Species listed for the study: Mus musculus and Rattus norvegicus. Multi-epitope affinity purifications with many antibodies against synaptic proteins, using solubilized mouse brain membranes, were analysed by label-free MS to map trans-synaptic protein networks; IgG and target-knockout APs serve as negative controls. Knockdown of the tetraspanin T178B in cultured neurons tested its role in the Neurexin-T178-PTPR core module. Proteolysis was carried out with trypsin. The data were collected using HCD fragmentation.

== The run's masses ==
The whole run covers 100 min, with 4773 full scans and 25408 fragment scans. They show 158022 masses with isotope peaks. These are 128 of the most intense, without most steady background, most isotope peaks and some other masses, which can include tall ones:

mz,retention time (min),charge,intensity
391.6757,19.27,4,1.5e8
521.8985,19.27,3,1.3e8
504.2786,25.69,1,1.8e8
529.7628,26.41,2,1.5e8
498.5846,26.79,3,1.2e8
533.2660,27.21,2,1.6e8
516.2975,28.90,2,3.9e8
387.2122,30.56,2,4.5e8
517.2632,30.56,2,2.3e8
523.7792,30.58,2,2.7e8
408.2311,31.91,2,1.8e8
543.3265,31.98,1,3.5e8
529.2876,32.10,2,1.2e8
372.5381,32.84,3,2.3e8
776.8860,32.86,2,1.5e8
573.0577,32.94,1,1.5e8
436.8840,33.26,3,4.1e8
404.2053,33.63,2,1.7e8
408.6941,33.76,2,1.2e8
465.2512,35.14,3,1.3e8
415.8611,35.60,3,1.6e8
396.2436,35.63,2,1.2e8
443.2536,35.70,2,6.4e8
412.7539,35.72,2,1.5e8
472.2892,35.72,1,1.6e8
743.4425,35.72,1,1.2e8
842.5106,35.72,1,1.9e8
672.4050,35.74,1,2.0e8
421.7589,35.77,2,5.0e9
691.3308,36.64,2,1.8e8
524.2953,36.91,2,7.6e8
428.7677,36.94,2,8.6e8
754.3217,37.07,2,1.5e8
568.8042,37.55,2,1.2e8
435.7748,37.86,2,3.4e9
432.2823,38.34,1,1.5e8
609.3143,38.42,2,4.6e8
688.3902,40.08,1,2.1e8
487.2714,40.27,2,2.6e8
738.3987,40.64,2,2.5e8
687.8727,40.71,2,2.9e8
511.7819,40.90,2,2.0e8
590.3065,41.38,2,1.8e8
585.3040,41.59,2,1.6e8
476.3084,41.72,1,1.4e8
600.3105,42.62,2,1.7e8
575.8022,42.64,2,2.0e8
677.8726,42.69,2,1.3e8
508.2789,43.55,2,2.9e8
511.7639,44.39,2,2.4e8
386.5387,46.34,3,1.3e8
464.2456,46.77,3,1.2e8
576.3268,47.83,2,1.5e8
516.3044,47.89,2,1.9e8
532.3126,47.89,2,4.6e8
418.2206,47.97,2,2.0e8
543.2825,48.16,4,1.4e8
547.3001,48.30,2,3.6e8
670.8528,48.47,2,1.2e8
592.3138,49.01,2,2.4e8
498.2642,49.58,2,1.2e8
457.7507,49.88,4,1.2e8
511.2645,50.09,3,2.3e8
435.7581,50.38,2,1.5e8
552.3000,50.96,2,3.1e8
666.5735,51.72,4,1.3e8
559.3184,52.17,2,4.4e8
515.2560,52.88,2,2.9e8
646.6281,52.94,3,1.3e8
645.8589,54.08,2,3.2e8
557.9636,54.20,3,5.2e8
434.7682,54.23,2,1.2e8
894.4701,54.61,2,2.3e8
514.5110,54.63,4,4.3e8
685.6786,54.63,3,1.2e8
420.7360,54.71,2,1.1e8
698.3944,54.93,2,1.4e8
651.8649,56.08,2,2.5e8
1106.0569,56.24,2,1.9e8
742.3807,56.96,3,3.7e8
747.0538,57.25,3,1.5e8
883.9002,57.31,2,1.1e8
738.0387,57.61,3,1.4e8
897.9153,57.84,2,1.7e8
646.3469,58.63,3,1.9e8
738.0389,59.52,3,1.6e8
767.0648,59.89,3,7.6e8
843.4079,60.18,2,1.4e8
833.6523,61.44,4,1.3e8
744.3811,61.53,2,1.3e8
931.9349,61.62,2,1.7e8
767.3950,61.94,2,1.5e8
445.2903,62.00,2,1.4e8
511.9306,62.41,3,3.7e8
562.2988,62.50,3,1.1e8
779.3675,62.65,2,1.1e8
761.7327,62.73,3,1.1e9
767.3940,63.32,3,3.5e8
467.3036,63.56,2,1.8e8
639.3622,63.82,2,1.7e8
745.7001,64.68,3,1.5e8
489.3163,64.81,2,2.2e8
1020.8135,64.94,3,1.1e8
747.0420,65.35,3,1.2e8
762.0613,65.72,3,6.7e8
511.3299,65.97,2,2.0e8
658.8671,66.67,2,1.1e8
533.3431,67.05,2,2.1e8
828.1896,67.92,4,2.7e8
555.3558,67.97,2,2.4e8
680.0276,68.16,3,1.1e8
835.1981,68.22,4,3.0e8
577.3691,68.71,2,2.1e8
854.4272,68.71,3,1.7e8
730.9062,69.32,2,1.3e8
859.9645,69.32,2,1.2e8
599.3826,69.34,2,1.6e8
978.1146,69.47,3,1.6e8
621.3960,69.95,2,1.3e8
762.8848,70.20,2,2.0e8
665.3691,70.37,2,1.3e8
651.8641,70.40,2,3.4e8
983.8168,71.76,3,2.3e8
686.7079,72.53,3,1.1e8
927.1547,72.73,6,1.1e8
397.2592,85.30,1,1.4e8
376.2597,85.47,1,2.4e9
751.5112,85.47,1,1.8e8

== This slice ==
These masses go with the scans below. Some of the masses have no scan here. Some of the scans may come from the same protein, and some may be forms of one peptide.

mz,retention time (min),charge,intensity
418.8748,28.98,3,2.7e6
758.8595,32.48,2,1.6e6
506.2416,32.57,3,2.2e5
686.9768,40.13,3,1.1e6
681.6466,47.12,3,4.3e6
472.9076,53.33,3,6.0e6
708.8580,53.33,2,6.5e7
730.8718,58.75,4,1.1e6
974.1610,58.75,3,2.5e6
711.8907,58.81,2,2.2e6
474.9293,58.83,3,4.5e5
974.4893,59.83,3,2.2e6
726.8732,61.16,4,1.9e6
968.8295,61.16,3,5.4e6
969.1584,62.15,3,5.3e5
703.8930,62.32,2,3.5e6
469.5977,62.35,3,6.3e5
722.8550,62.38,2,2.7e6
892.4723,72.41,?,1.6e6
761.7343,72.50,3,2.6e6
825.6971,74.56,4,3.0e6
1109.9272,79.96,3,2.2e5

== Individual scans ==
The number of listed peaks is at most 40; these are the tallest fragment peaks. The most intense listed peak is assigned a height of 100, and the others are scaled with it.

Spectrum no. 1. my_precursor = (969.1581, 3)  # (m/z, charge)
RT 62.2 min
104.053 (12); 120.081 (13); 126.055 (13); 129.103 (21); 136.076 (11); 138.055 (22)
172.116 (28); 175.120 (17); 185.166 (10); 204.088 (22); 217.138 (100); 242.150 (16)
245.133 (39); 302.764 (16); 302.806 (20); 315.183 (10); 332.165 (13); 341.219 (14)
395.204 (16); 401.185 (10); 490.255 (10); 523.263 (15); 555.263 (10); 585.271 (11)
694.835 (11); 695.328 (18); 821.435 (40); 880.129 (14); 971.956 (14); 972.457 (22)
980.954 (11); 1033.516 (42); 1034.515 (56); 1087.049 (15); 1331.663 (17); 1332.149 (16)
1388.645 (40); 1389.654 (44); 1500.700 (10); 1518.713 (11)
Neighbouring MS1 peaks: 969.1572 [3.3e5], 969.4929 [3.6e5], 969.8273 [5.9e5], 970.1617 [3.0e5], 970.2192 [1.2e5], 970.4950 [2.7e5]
Candidate sequences:
  MLSSTTILVQWKEPEEPN(+0.98)GQIQGYR: 90%
Peak identities: [(104.053, "M immonium"), (136.076, "Y immonium"), (175.120, "y1"), (217.138, "a2"), (242.150, "internal-QI"), (245.133, "b2"), (315.183, "internal-WK"), (332.165, "b3"), (341.219, "internal-LVQ"), (395.204, "y3"), (401.185, "b4-18"), (523.263, "y4"), (694.835, "y12^2"), (821.435, "y7"), (971.956, "y16-17^2"), (972.457, "y16-17^2 iso1"), (1033.516, "y9"), (1034.515, "b18-17^2"), (1388.645, "y12"), (1389.654, "y12 iso1")]

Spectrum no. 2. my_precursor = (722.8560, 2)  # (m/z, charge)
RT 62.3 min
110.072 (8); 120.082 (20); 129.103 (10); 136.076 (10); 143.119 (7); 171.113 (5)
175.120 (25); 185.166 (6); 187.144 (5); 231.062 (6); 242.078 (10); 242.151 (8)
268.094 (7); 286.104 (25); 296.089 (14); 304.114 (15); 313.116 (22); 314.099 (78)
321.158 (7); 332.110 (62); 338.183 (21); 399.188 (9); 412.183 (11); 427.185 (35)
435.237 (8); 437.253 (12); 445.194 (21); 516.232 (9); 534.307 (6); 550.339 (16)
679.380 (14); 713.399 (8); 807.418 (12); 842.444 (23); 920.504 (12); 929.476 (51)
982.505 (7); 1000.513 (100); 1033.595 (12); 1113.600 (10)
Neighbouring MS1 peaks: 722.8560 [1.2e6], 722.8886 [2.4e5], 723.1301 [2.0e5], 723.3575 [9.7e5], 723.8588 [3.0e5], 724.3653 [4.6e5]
Candidate sequences:
  (+27.99)-SDTIASYELVYR: 90%
Peak identities: [(136.076, "Y immonium"), (175.120, "y1"), (231.062, "b2"), (304.114, "a3"), (314.099, "b3-18"), (321.158, "y2-17"), (332.110, "b3"), (338.183, "y2"), (427.185, "b4-18"), (437.253, "y3"), (445.194, "b4"), (516.232, "b5"), (550.339, "y4"), (679.380, "y5"), (842.444, "y6"), (929.476, "y7"), (982.505, "y8-18"), (1000.513, "y8"), (1113.600, "y9")]

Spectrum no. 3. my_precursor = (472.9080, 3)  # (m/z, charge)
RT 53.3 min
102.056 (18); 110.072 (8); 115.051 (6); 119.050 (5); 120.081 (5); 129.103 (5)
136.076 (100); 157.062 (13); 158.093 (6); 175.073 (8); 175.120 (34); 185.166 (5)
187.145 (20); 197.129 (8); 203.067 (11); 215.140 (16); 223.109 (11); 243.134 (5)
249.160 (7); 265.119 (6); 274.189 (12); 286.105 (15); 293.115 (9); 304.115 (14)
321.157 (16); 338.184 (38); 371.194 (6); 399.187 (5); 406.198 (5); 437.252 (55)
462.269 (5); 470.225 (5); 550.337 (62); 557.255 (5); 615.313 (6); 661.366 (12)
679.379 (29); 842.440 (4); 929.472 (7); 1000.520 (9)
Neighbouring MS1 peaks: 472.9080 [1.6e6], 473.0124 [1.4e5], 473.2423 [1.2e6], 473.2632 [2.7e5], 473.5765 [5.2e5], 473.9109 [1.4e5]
Relative to scan 2, the neutral mass is about 28.00 Da lighter. The peaks in common include scan 2's y1, y2, y3, y4, y5, y6, y7 and y8. Shifted by that mass: that scan's b2 to 203.067, b3 to 304.115.
Candidate sequences:
  SDTIASYELVYR: 99%
Peak identities: [(102.056, "E immonium"), (136.076, "Y immonium"), (158.093, "y1-17"), (175.073, "a2"), (175.120, "y1"), (187.145, "internal-TI-28"), (197.129, "internal-TI-18"), (203.067, "b2"), (215.140, "internal-TI"), (243.134, "internal-EL"), (265.119, "internal-YE-28"), (286.105, "b3-18"), (293.115, "internal-YE"), (304.115, "b3"), (321.157, "y2-17"), (338.184, "y2"), (399.187, "b4-18"), (406.198, "internal-YEL"), (437.252, "y3"), (470.225, "b5-18"), (550.337, "y4"), (557.255, "b6-18"), (661.366, "y5-18"), (679.379, "y5"), (842.440, "y6"), (929.472, "y7"), (1000.520, "y8")]

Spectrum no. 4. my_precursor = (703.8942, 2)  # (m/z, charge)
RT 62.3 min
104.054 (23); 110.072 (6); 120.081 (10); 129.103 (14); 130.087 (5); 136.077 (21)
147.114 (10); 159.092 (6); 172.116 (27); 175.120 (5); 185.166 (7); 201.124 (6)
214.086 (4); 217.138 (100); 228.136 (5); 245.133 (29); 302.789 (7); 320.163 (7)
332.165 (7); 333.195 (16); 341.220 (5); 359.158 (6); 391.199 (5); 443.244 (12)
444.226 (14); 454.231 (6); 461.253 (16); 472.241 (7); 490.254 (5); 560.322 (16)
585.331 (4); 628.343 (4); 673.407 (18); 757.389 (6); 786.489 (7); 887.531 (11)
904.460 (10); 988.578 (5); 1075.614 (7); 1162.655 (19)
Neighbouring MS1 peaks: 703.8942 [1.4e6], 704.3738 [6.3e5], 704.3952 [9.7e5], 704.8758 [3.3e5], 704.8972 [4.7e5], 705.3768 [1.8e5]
Candidate sequences:
  MLSSTTILVQWK: 99%
Peak identities: [(104.054, "M immonium"), (129.103, "y1-18"), (130.087, "y1-17"), (147.114, "y1"), (159.092, "W immonium"), (201.124, "internal-LS"), (217.138, "a2"), (228.136, "internal-VQ"), (245.133, "b2"), (332.165, "b3"), (333.195, "y2"), (341.220, "internal-LVQ"), (443.244, "y3-18"), (444.226, "y3-17"), (461.253, "y3"), (560.322, "y4"), (673.407, "y5"), (786.489, "y6"), (887.531, "y7"), (988.578, "y8"), (1075.614, "y9"), (1162.655, "y10")]
Another precursor seems to contribute: GVYAIFGFYDKK/2 at m/z 704.37, with b3 320.163, b4 391.199, y6 757.389, y7 904.460

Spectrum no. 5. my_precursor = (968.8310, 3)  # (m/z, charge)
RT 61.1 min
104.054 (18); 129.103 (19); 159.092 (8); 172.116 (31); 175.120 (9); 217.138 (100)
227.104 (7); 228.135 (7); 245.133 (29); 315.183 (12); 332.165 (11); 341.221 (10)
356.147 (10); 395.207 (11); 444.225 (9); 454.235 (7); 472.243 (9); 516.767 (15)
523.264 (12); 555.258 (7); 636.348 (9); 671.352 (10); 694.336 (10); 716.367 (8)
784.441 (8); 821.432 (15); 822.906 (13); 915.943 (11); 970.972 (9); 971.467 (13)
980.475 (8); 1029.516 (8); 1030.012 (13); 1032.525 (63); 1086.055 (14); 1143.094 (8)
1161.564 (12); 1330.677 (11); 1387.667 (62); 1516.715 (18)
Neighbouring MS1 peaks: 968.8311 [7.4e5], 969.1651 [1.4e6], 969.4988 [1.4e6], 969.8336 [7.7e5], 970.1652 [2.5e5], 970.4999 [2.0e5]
Against scan 1, the neutral mass is about 0.98 Da lighter. Recurring here: that scan's b2, b3, y1, y3, y4 and y7. Moved by the same mass, divided by the ion's charge: scan 1's y9 to 1032.525, y12 to 1387.667, y12^2 to 694.336.
Candidate sequences:
  MLSSTTILVQWKEPEEPNGQIQGYR: 99%
Peak identities: [(104.054, "M immonium"), (159.092, "W immonium"), (175.120, "y1"), (217.138, "a2"), (227.104, "internal-EP"), (228.135, "internal-VQ"), (245.133, "b2"), (315.183, "internal-WK"), (332.165, "b3"), (341.221, "internal-LVQ"), (356.147, "internal-EPE"), (395.207, "y3"), (444.225, "internal-WKE"), (516.767, "y9^2"), (523.264, "y4"), (636.348, "y5"), (694.336, "y12^2"), (716.367, "b7-18"), (821.432, "y7"), (822.906, "y14^2"), (915.943, "y15^2"), (970.972, "y16-18^2"), (971.467, "y16-17^2"), (1029.516, "y17^2"), (1030.012, "y17^2 iso1"), (1032.525, "y9"), (1086.055, "y18^2"), (1161.564, "y10"), (1330.677, "y23^2"), (1387.667, "y12"), (1516.715, "y13")]

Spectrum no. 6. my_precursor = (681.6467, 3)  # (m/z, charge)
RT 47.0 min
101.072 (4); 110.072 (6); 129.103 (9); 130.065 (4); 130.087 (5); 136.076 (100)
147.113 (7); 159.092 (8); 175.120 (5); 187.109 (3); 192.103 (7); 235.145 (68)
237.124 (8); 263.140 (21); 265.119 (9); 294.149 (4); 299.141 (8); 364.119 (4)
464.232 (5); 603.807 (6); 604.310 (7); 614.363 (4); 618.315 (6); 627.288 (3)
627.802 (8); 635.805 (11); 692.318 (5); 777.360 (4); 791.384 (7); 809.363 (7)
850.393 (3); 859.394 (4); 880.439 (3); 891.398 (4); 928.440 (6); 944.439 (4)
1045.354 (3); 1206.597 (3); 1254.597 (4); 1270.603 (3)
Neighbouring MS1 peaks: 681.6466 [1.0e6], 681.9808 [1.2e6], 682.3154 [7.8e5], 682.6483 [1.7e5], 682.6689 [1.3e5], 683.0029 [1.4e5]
Candidate sequences:
  VYYTM(+15.99)DPTQHVNNWMK: 99%
Peak identities: [(101.072, "Q immonium"), (110.072, "H immonium"), (129.103, "y1-18"), (130.087, "y1-17"), (136.076, "Y immonium"), (147.113, "y1"), (159.092, "W immonium"), (235.145, "a2"), (237.124, "internal-YT-28"), (263.140, "b2"), (265.119, "internal-YT"), (364.119, "internal-TM(+15.99)D"), (464.232, "y3"), (627.802, "y10^2"), (692.318, "y5"), (777.360, "y13-64^2"), (791.384, "y6"), (809.363, "y13^2"), (928.440, "y7"), (1254.597, "y10")]

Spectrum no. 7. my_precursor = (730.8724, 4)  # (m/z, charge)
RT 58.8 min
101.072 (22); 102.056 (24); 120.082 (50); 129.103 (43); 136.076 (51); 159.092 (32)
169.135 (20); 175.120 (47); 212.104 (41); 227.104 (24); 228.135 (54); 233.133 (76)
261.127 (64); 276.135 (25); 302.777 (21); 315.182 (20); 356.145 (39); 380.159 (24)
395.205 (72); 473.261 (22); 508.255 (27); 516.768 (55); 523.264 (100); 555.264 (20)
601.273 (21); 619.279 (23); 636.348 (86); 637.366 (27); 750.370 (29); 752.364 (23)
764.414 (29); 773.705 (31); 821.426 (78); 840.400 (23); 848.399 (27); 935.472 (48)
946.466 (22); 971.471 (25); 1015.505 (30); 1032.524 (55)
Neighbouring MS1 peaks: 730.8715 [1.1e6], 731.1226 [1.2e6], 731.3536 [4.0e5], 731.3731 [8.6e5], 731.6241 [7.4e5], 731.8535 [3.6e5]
Compared with scan 5, this peptide measures about 15.99 Da heavier. The peaks in common include scan 5's y1, y3, y4, y5, y7, y9 and y9^2. Shifted by that mass: that scan's b2 to 261.127.
Candidate sequences:
  M(+15.99)LSSTTILVQWKEPEEPNGQIQGYR: 90%
Peak identities: [(101.072, "Q immonium"), (102.056, "E immonium"), (136.076, "Y immonium"), (159.092, "W immonium"), (175.120, "y1"), (212.104, "internal-PN"), (227.104, "internal-EP"), (228.135, "internal-VQ"), (233.133, "a2"), (261.127, "b2"), (315.182, "internal-WK"), (356.145, "internal-EPE"), (395.205, "y3"), (508.255, "y9-17^2"), (516.768, "y9^2"), (523.264, "y4"), (619.279, "b6-18"), (636.348, "y5"), (750.370, "b7"), (764.414, "y6"), (821.426, "y7"), (935.472, "y8"), (971.471, "y16-17^2"), (1015.505, "y9-17"), (1032.524, "y9")]

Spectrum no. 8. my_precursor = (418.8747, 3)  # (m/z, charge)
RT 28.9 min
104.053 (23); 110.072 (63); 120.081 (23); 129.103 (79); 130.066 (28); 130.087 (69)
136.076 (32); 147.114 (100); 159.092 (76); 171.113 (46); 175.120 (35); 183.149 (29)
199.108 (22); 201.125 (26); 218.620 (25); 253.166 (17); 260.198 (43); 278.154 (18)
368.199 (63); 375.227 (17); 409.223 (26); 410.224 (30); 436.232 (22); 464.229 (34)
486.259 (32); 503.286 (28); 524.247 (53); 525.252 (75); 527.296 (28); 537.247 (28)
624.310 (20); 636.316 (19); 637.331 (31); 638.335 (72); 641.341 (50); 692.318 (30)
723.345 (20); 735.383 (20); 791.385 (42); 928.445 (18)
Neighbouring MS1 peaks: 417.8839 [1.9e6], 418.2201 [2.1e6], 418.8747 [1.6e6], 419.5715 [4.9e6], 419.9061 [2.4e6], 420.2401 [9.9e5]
Relative to scan 6, this peptide measures about 788.32 Da lighter. Recurring here: scan 6's y1, y5 and y7.
Candidate sequences:
  PTQHVNNWMK: 99%
Peak identities: [(104.053, "M immonium"), (110.072, "H immonium"), (129.103, "y1-18"), (130.087, "y1-17"), (147.114, "y1"), (159.092, "W immonium"), (171.113, "a2"), (199.108, "b2"), (278.154, "y2"), (436.232, "a4"), (464.229, "b4"), (692.318, "y5"), (791.385, "b7"), (928.445, "y7")]

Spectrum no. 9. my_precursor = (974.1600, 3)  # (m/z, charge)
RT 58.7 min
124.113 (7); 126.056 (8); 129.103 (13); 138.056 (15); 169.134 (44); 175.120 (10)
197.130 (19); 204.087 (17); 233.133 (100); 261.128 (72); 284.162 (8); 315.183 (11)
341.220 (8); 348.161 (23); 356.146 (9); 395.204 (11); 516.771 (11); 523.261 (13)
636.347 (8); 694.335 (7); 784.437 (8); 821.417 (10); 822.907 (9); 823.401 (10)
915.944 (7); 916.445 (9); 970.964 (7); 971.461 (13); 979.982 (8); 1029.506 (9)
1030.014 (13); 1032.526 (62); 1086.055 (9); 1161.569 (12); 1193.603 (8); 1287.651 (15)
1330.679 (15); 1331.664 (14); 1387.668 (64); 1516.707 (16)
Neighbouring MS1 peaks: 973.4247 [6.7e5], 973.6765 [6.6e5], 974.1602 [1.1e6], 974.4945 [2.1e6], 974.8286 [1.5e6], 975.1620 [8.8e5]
The same neutral mass as scan 7, in a different charge state and at about the same time. The peaks in common include scan 7's b2, y1, y3, y4, y5, y7, y9 and y9^2.
Candidate sequences:
  M(+15.99)LSSTTILVQWKEPEEPNGQIQGYR: 99%
Peak identities: [(175.120, "y1"), (197.130, "b2-64"), (233.133, "a2"), (261.128, "b2"), (284.162, "b3-64"), (315.183, "internal-WK"), (341.220, "internal-LVQ"), (348.161, "b3"), (356.146, "internal-EPE"), (395.204, "y3"), (516.771, "y9^2"), (523.261, "y4"), (636.347, "y5"), (694.335, "y12^2"), (821.417, "y7"), (822.907, "y14^2"), (823.401, "y14^2 iso1"), (915.944, "y15^2"), (916.445, "y15^2 iso1"), (970.964, "y16-18^2"), (971.461, "y16-17^2"), (979.982, "y16^2"), (1029.506, "y17^2"), (1030.014, "y17^2 iso1"), (1032.526, "y9"), (1086.055, "y18^2"), (1161.569, "y10"), (1330.679, "y23^2"), (1387.668, "y12"), (1516.707, "y13")]

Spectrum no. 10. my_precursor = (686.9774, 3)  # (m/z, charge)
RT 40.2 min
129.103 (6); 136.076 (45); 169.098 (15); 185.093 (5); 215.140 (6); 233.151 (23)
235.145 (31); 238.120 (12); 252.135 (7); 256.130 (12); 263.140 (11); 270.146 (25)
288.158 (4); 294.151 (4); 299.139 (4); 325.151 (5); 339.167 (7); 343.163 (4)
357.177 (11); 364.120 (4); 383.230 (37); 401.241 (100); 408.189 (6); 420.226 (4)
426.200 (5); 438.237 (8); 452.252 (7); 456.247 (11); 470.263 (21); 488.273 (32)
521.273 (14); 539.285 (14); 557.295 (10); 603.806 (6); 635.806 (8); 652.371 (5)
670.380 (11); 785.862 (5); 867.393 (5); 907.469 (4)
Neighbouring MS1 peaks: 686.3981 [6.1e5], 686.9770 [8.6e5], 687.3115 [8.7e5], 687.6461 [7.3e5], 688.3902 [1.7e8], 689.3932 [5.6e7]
Candidate sequences:
  VYYTM(+15.99)DPTQHVNNWM(+15.99)K: 90%
Peak identities: [(129.103, "y1-18"), (136.076, "Y immonium"), (235.145, "a2"), (263.140, "b2"), (294.151, "y2"), (408.189, "b3-18"), (426.200, "b3"), (603.806, "y10-64^2"), (635.806, "y10^2")]

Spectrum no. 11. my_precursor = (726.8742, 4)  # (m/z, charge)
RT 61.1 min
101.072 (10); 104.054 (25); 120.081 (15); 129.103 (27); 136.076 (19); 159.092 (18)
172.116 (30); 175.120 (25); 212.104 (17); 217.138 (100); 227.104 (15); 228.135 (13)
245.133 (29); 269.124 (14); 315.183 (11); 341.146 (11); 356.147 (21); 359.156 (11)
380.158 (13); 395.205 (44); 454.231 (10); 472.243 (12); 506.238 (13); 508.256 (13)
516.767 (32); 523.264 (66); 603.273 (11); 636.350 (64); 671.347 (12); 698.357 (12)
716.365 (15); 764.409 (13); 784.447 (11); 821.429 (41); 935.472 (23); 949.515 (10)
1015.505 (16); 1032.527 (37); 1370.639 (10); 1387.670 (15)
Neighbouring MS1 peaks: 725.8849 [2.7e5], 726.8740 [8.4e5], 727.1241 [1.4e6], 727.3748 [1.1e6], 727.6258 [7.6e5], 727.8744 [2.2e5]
The same neutral mass as scan 5, in a different charge state and at about the same time. Recurring here: that scan's y1, y3, y4, y5, y7, y9, y9^2 and y12.
Candidate sequences:
  MLSSTTILVQWKEPEEPNGQIQGYR: 90%
Peak identities: [(101.072, "Q immonium"), (104.054, "M immonium"), (136.076, "Y immonium"), (159.092, "W immonium"), (175.120, "y1"), (212.104, "internal-PN"), (217.138, "a2"), (227.104, "internal-EP"), (228.135, "internal-VQ"), (245.133, "b2"), (269.124, "internal-PNG"), (315.183, "internal-WK"), (341.146, "internal-EPN"), (356.147, "internal-EPE"), (395.205, "y3"), (506.238, "y4-17"), (508.256, "y9-17^2"), (516.767, "y9^2"), (523.264, "y4"), (636.350, "y5"), (716.365, "b7-18"), (764.409, "y6"), (821.429, "y7"), (935.472, "y8"), (1015.505, "y9-17"), (1032.527, "y9"), (1370.639, "y12-17"), (1387.670, "y12")]

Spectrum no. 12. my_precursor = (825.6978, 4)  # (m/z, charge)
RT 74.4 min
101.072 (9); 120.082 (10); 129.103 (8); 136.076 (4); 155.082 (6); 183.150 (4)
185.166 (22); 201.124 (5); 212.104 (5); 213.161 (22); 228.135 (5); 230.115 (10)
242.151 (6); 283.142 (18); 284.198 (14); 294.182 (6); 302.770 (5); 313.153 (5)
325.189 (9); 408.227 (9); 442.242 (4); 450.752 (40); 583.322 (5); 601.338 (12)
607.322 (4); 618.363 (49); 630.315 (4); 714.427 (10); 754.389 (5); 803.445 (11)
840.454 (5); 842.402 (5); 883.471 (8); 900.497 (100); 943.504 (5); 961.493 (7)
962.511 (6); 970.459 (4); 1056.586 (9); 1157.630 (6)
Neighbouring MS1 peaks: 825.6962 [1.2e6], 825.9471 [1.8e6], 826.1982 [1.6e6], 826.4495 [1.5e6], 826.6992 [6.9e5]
Candidate sequences:
  VLAFTSIGDGPLSSDIQVITQTGVPGQPLNFK: 90%
Peak identities: [(101.072, "Q immonium"), (120.082, "F immonium"), (129.103, "y1-18"), (155.082, "internal-GP"), (185.166, "a2"), (201.124, "internal-SI"), (212.104, "internal-TQ-18"), (213.161, "b2"), (228.135, "internal-QV"), (230.115, "internal-TQ"), (242.151, "internal-IQ"), (283.142, "internal-PGQ"), (284.198, "b3"), (294.182, "y2"), (325.189, "internal-PLN"), (408.227, "y3"), (442.242, "y8-17^2"), (450.752, "y8^2"), (601.338, "b6-18"), (607.322, "internal-PGQPLN"), (618.363, "y5"), (714.427, "b7-18"), (803.445, "y7"), (883.471, "y8-17"), (900.497, "y8"), (1056.586, "y10"), (1157.630, "y11")]

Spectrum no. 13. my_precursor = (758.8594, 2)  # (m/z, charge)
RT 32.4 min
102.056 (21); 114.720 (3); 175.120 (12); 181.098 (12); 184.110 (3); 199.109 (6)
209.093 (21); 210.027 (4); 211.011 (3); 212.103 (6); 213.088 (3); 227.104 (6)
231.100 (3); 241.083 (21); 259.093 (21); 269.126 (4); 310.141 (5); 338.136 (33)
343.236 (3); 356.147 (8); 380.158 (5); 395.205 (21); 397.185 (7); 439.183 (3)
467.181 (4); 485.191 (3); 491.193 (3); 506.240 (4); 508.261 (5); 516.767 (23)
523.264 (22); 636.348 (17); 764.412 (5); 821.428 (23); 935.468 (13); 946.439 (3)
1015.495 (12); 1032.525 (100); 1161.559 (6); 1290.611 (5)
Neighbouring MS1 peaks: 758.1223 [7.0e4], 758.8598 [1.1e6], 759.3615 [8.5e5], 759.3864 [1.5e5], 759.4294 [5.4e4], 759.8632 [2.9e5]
Against scan 11, the neutral mass is about 1387.76 Da lighter. Shared peaks include scan 11's y3, y4, y5, y6, y7, y8, y9 and y9^2.
Candidate sequences:
  EPEEPNGQIQGYR: 99%
Peak identities: [(102.056, "a1"), (175.120, "y1"), (184.110, "internal-PN-28"), (199.109, "a2"), (209.093, "b2-18"), (212.103, "internal-PN"), (227.104, "b2"), (231.100, "internal-EE-28"), (241.083, "internal-EE-18"), (259.093, "internal-EE"), (269.126, "internal-PNG"), (338.136, "b3-18"), (356.147, "b3"), (395.205, "y3"), (397.185, "internal-PNGQ"), (467.181, "b4-18"), (485.191, "b4"), (506.240, "y4-17"), (516.767, "y9^2"), (523.264, "y4"), (636.348, "y5"), (764.412, "y6"), (821.428, "y7"), (935.468, "y8"), (1015.495, "y9-17"), (1032.525, "y9"), (1161.559, "y10"), (1290.611, "y11")]

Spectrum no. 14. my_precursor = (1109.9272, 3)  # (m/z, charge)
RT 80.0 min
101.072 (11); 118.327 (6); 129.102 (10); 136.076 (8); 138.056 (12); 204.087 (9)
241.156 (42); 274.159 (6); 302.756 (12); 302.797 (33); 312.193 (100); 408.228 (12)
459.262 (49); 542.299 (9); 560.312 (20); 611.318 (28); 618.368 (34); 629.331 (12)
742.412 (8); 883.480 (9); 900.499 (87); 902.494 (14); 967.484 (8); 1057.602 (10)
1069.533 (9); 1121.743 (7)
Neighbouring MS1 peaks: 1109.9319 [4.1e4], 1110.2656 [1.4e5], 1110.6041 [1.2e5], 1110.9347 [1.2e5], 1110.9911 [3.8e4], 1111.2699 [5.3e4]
Candidate sequences:
  (+27.99)-VLAFTSIGDGPLSSDIQVITQTGVPGQPLNFK: 40%
Peak identities: [(101.072, "Q immonium"), (129.102, "y1-18"), (241.156, "b2"), (312.193, "b3"), (408.228, "y3"), (459.262, "b4"), (542.299, "b5-18"), (560.312, "b5"), (618.368, "y5"), (629.331, "b6-18"), (742.412, "b7-18"), (883.480, "y8-17"), (900.499, "y8")]

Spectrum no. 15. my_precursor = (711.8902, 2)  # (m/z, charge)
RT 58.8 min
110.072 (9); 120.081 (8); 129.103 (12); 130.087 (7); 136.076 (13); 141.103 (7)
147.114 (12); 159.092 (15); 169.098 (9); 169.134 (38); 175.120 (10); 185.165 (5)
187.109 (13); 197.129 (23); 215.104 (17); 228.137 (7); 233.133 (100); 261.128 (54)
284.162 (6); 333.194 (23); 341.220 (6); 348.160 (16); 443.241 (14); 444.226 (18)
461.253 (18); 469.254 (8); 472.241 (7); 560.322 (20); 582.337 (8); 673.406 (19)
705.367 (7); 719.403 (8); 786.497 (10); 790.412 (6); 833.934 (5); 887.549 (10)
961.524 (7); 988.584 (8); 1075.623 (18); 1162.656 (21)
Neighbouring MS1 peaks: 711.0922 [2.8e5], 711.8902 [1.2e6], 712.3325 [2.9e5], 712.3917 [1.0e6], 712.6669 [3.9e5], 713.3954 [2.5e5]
Relative to scan 4, the neutral mass is about 15.99 Da heavier. Recurring here: that scan's y3, y4, y5, y6, y7, y8, y9 and y10. Shifted by that mass: scan 4's b2 to 261.128, b3 to 348.160.
Candidate sequences:
  M(+15.99)LSSTTILVQWK: 99%
Peak identities: [(129.103, "y1-18"), (130.087, "y1-17"), (147.114, "y1"), (159.092, "W immonium"), (197.129, "b2-64"), (228.137, "internal-VQ"), (233.133, "a2"), (261.128, "b2"), (284.162, "b3-64"), (333.194, "y2"), (341.220, "internal-LVQ"), (348.160, "b3"), (443.241, "y3-18"), (444.226, "y3-17"), (461.253, "y3"), (472.241, "b5-64"), (560.322, "y4"), (673.406, "y5"), (786.497, "y6"), (887.549, "y7"), (988.584, "y8"), (1075.623, "y9"), (1162.656, "y10")]

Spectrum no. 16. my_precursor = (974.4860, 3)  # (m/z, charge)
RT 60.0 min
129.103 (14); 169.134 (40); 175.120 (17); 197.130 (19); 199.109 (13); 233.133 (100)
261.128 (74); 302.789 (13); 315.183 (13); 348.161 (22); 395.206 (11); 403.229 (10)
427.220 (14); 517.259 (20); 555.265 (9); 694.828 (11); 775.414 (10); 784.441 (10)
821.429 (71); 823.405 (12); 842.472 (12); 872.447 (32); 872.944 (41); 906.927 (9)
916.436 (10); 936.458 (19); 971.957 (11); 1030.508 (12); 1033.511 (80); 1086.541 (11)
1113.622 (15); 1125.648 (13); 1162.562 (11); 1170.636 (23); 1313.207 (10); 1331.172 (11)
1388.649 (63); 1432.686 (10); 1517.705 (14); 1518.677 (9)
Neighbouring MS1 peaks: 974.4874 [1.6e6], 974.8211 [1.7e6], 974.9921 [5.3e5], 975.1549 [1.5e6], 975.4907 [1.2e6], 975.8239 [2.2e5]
Relative to scan 7, this peptide measures about 0.98 Da heavier. The peaks in common include scan 7's b2, y1, y3 and y7. Moved by the same mass, divided by the ion's charge: that scan's y8 to 936.458, y9 to 1033.511, y9^2 to 517.259.
Candidate sequences:
  M(+15.99)LSSTTILVQWKEPEEPN(+0.98)GQIQGYR: 98%
Peak identities: [(175.120, "y1"), (197.130, "b2-64"), (233.133, "a2"), (261.128, "b2"), (315.183, "internal-WK"), (348.161, "b3"), (395.206, "y3"), (517.259, "y9^2"), (694.828, "y12^2"), (821.429, "y7"), (823.405, "y14^2"), (916.436, "y15^2"), (936.458, "y8"), (971.957, "y16-17^2"), (1033.511, "y9"), (1086.541, "y18^2"), (1162.562, "y10"), (1331.172, "y23^2"), (1388.649, "y12"), (1517.705, "y13")]

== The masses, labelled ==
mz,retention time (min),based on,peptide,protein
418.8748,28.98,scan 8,PTQHVNNWMK,Ptprd
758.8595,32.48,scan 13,EPEEPNGQIQGYR,Ptprd
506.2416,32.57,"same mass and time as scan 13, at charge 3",EPEEPNGQIQGYR,Ptprd
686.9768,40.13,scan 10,VYYTM(+15.99)DPTQHVNNWM(+15.99)K,Ptprd
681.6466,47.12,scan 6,VYYTM(+15.99)DPTQHVNNWMK,Ptprd
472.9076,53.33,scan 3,SDTIASYELVYR,Ptprd
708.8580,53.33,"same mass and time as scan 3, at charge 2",SDTIASYELVYR,Ptprd
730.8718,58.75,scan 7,M(+15.99)LSSTTILVQWKEPEEPNGQIQGYR,Ptprd
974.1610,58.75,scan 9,M(+15.99)LSSTTILVQWKEPEEPNGQIQGYR,Ptprd
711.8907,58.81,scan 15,M(+15.99)LSSTTILVQWK,Ptprd
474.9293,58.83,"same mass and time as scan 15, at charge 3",M(+15.99)LSSTTILVQWK,Ptprd
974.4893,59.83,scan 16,M(+15.99)LSSTTILVQWKEPEEPN(+0.98)GQIQGYR,Ptprd
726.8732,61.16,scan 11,MLSSTTILVQWKEPEEPNGQIQGYR,Ptprd
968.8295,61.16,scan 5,MLSSTTILVQWKEPEEPNGQIQGYR,Ptprd
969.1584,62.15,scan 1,MLSSTTILVQWKEPEEPN(+0.98)GQIQGYR,Ptprd
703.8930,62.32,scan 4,MLSSTTILVQWK,Ptprd
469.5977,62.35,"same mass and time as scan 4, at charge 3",MLSSTTILVQWK,Ptprd
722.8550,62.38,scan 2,(+27.99)-SDTIASYELVYR,Ptprd
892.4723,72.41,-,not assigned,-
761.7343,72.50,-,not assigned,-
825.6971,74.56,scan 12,VLAFTSIGDGPLSSDIQVITQTGVPGQPLNFK,Ptprd
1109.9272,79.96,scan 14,(+27.99)-VLAFTSIGDGPLSSDIQVITQTGVPGQPLNFK (only a guess),"Ptprd, if the peptide is right"

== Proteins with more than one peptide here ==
- Scans 1, 2, 3, 4, 5, 6, 7, 8, 9, 10, 11, 12, 13, 15 and 16: 7 peptides of Receptor-type tyrosine-protein phosphatase delta (Ptprd, Q64487, Mus musculus). These scans cover residues 428-468, 492-523 and 541-552 of its 1912 residues. Scan 14 may belong here too.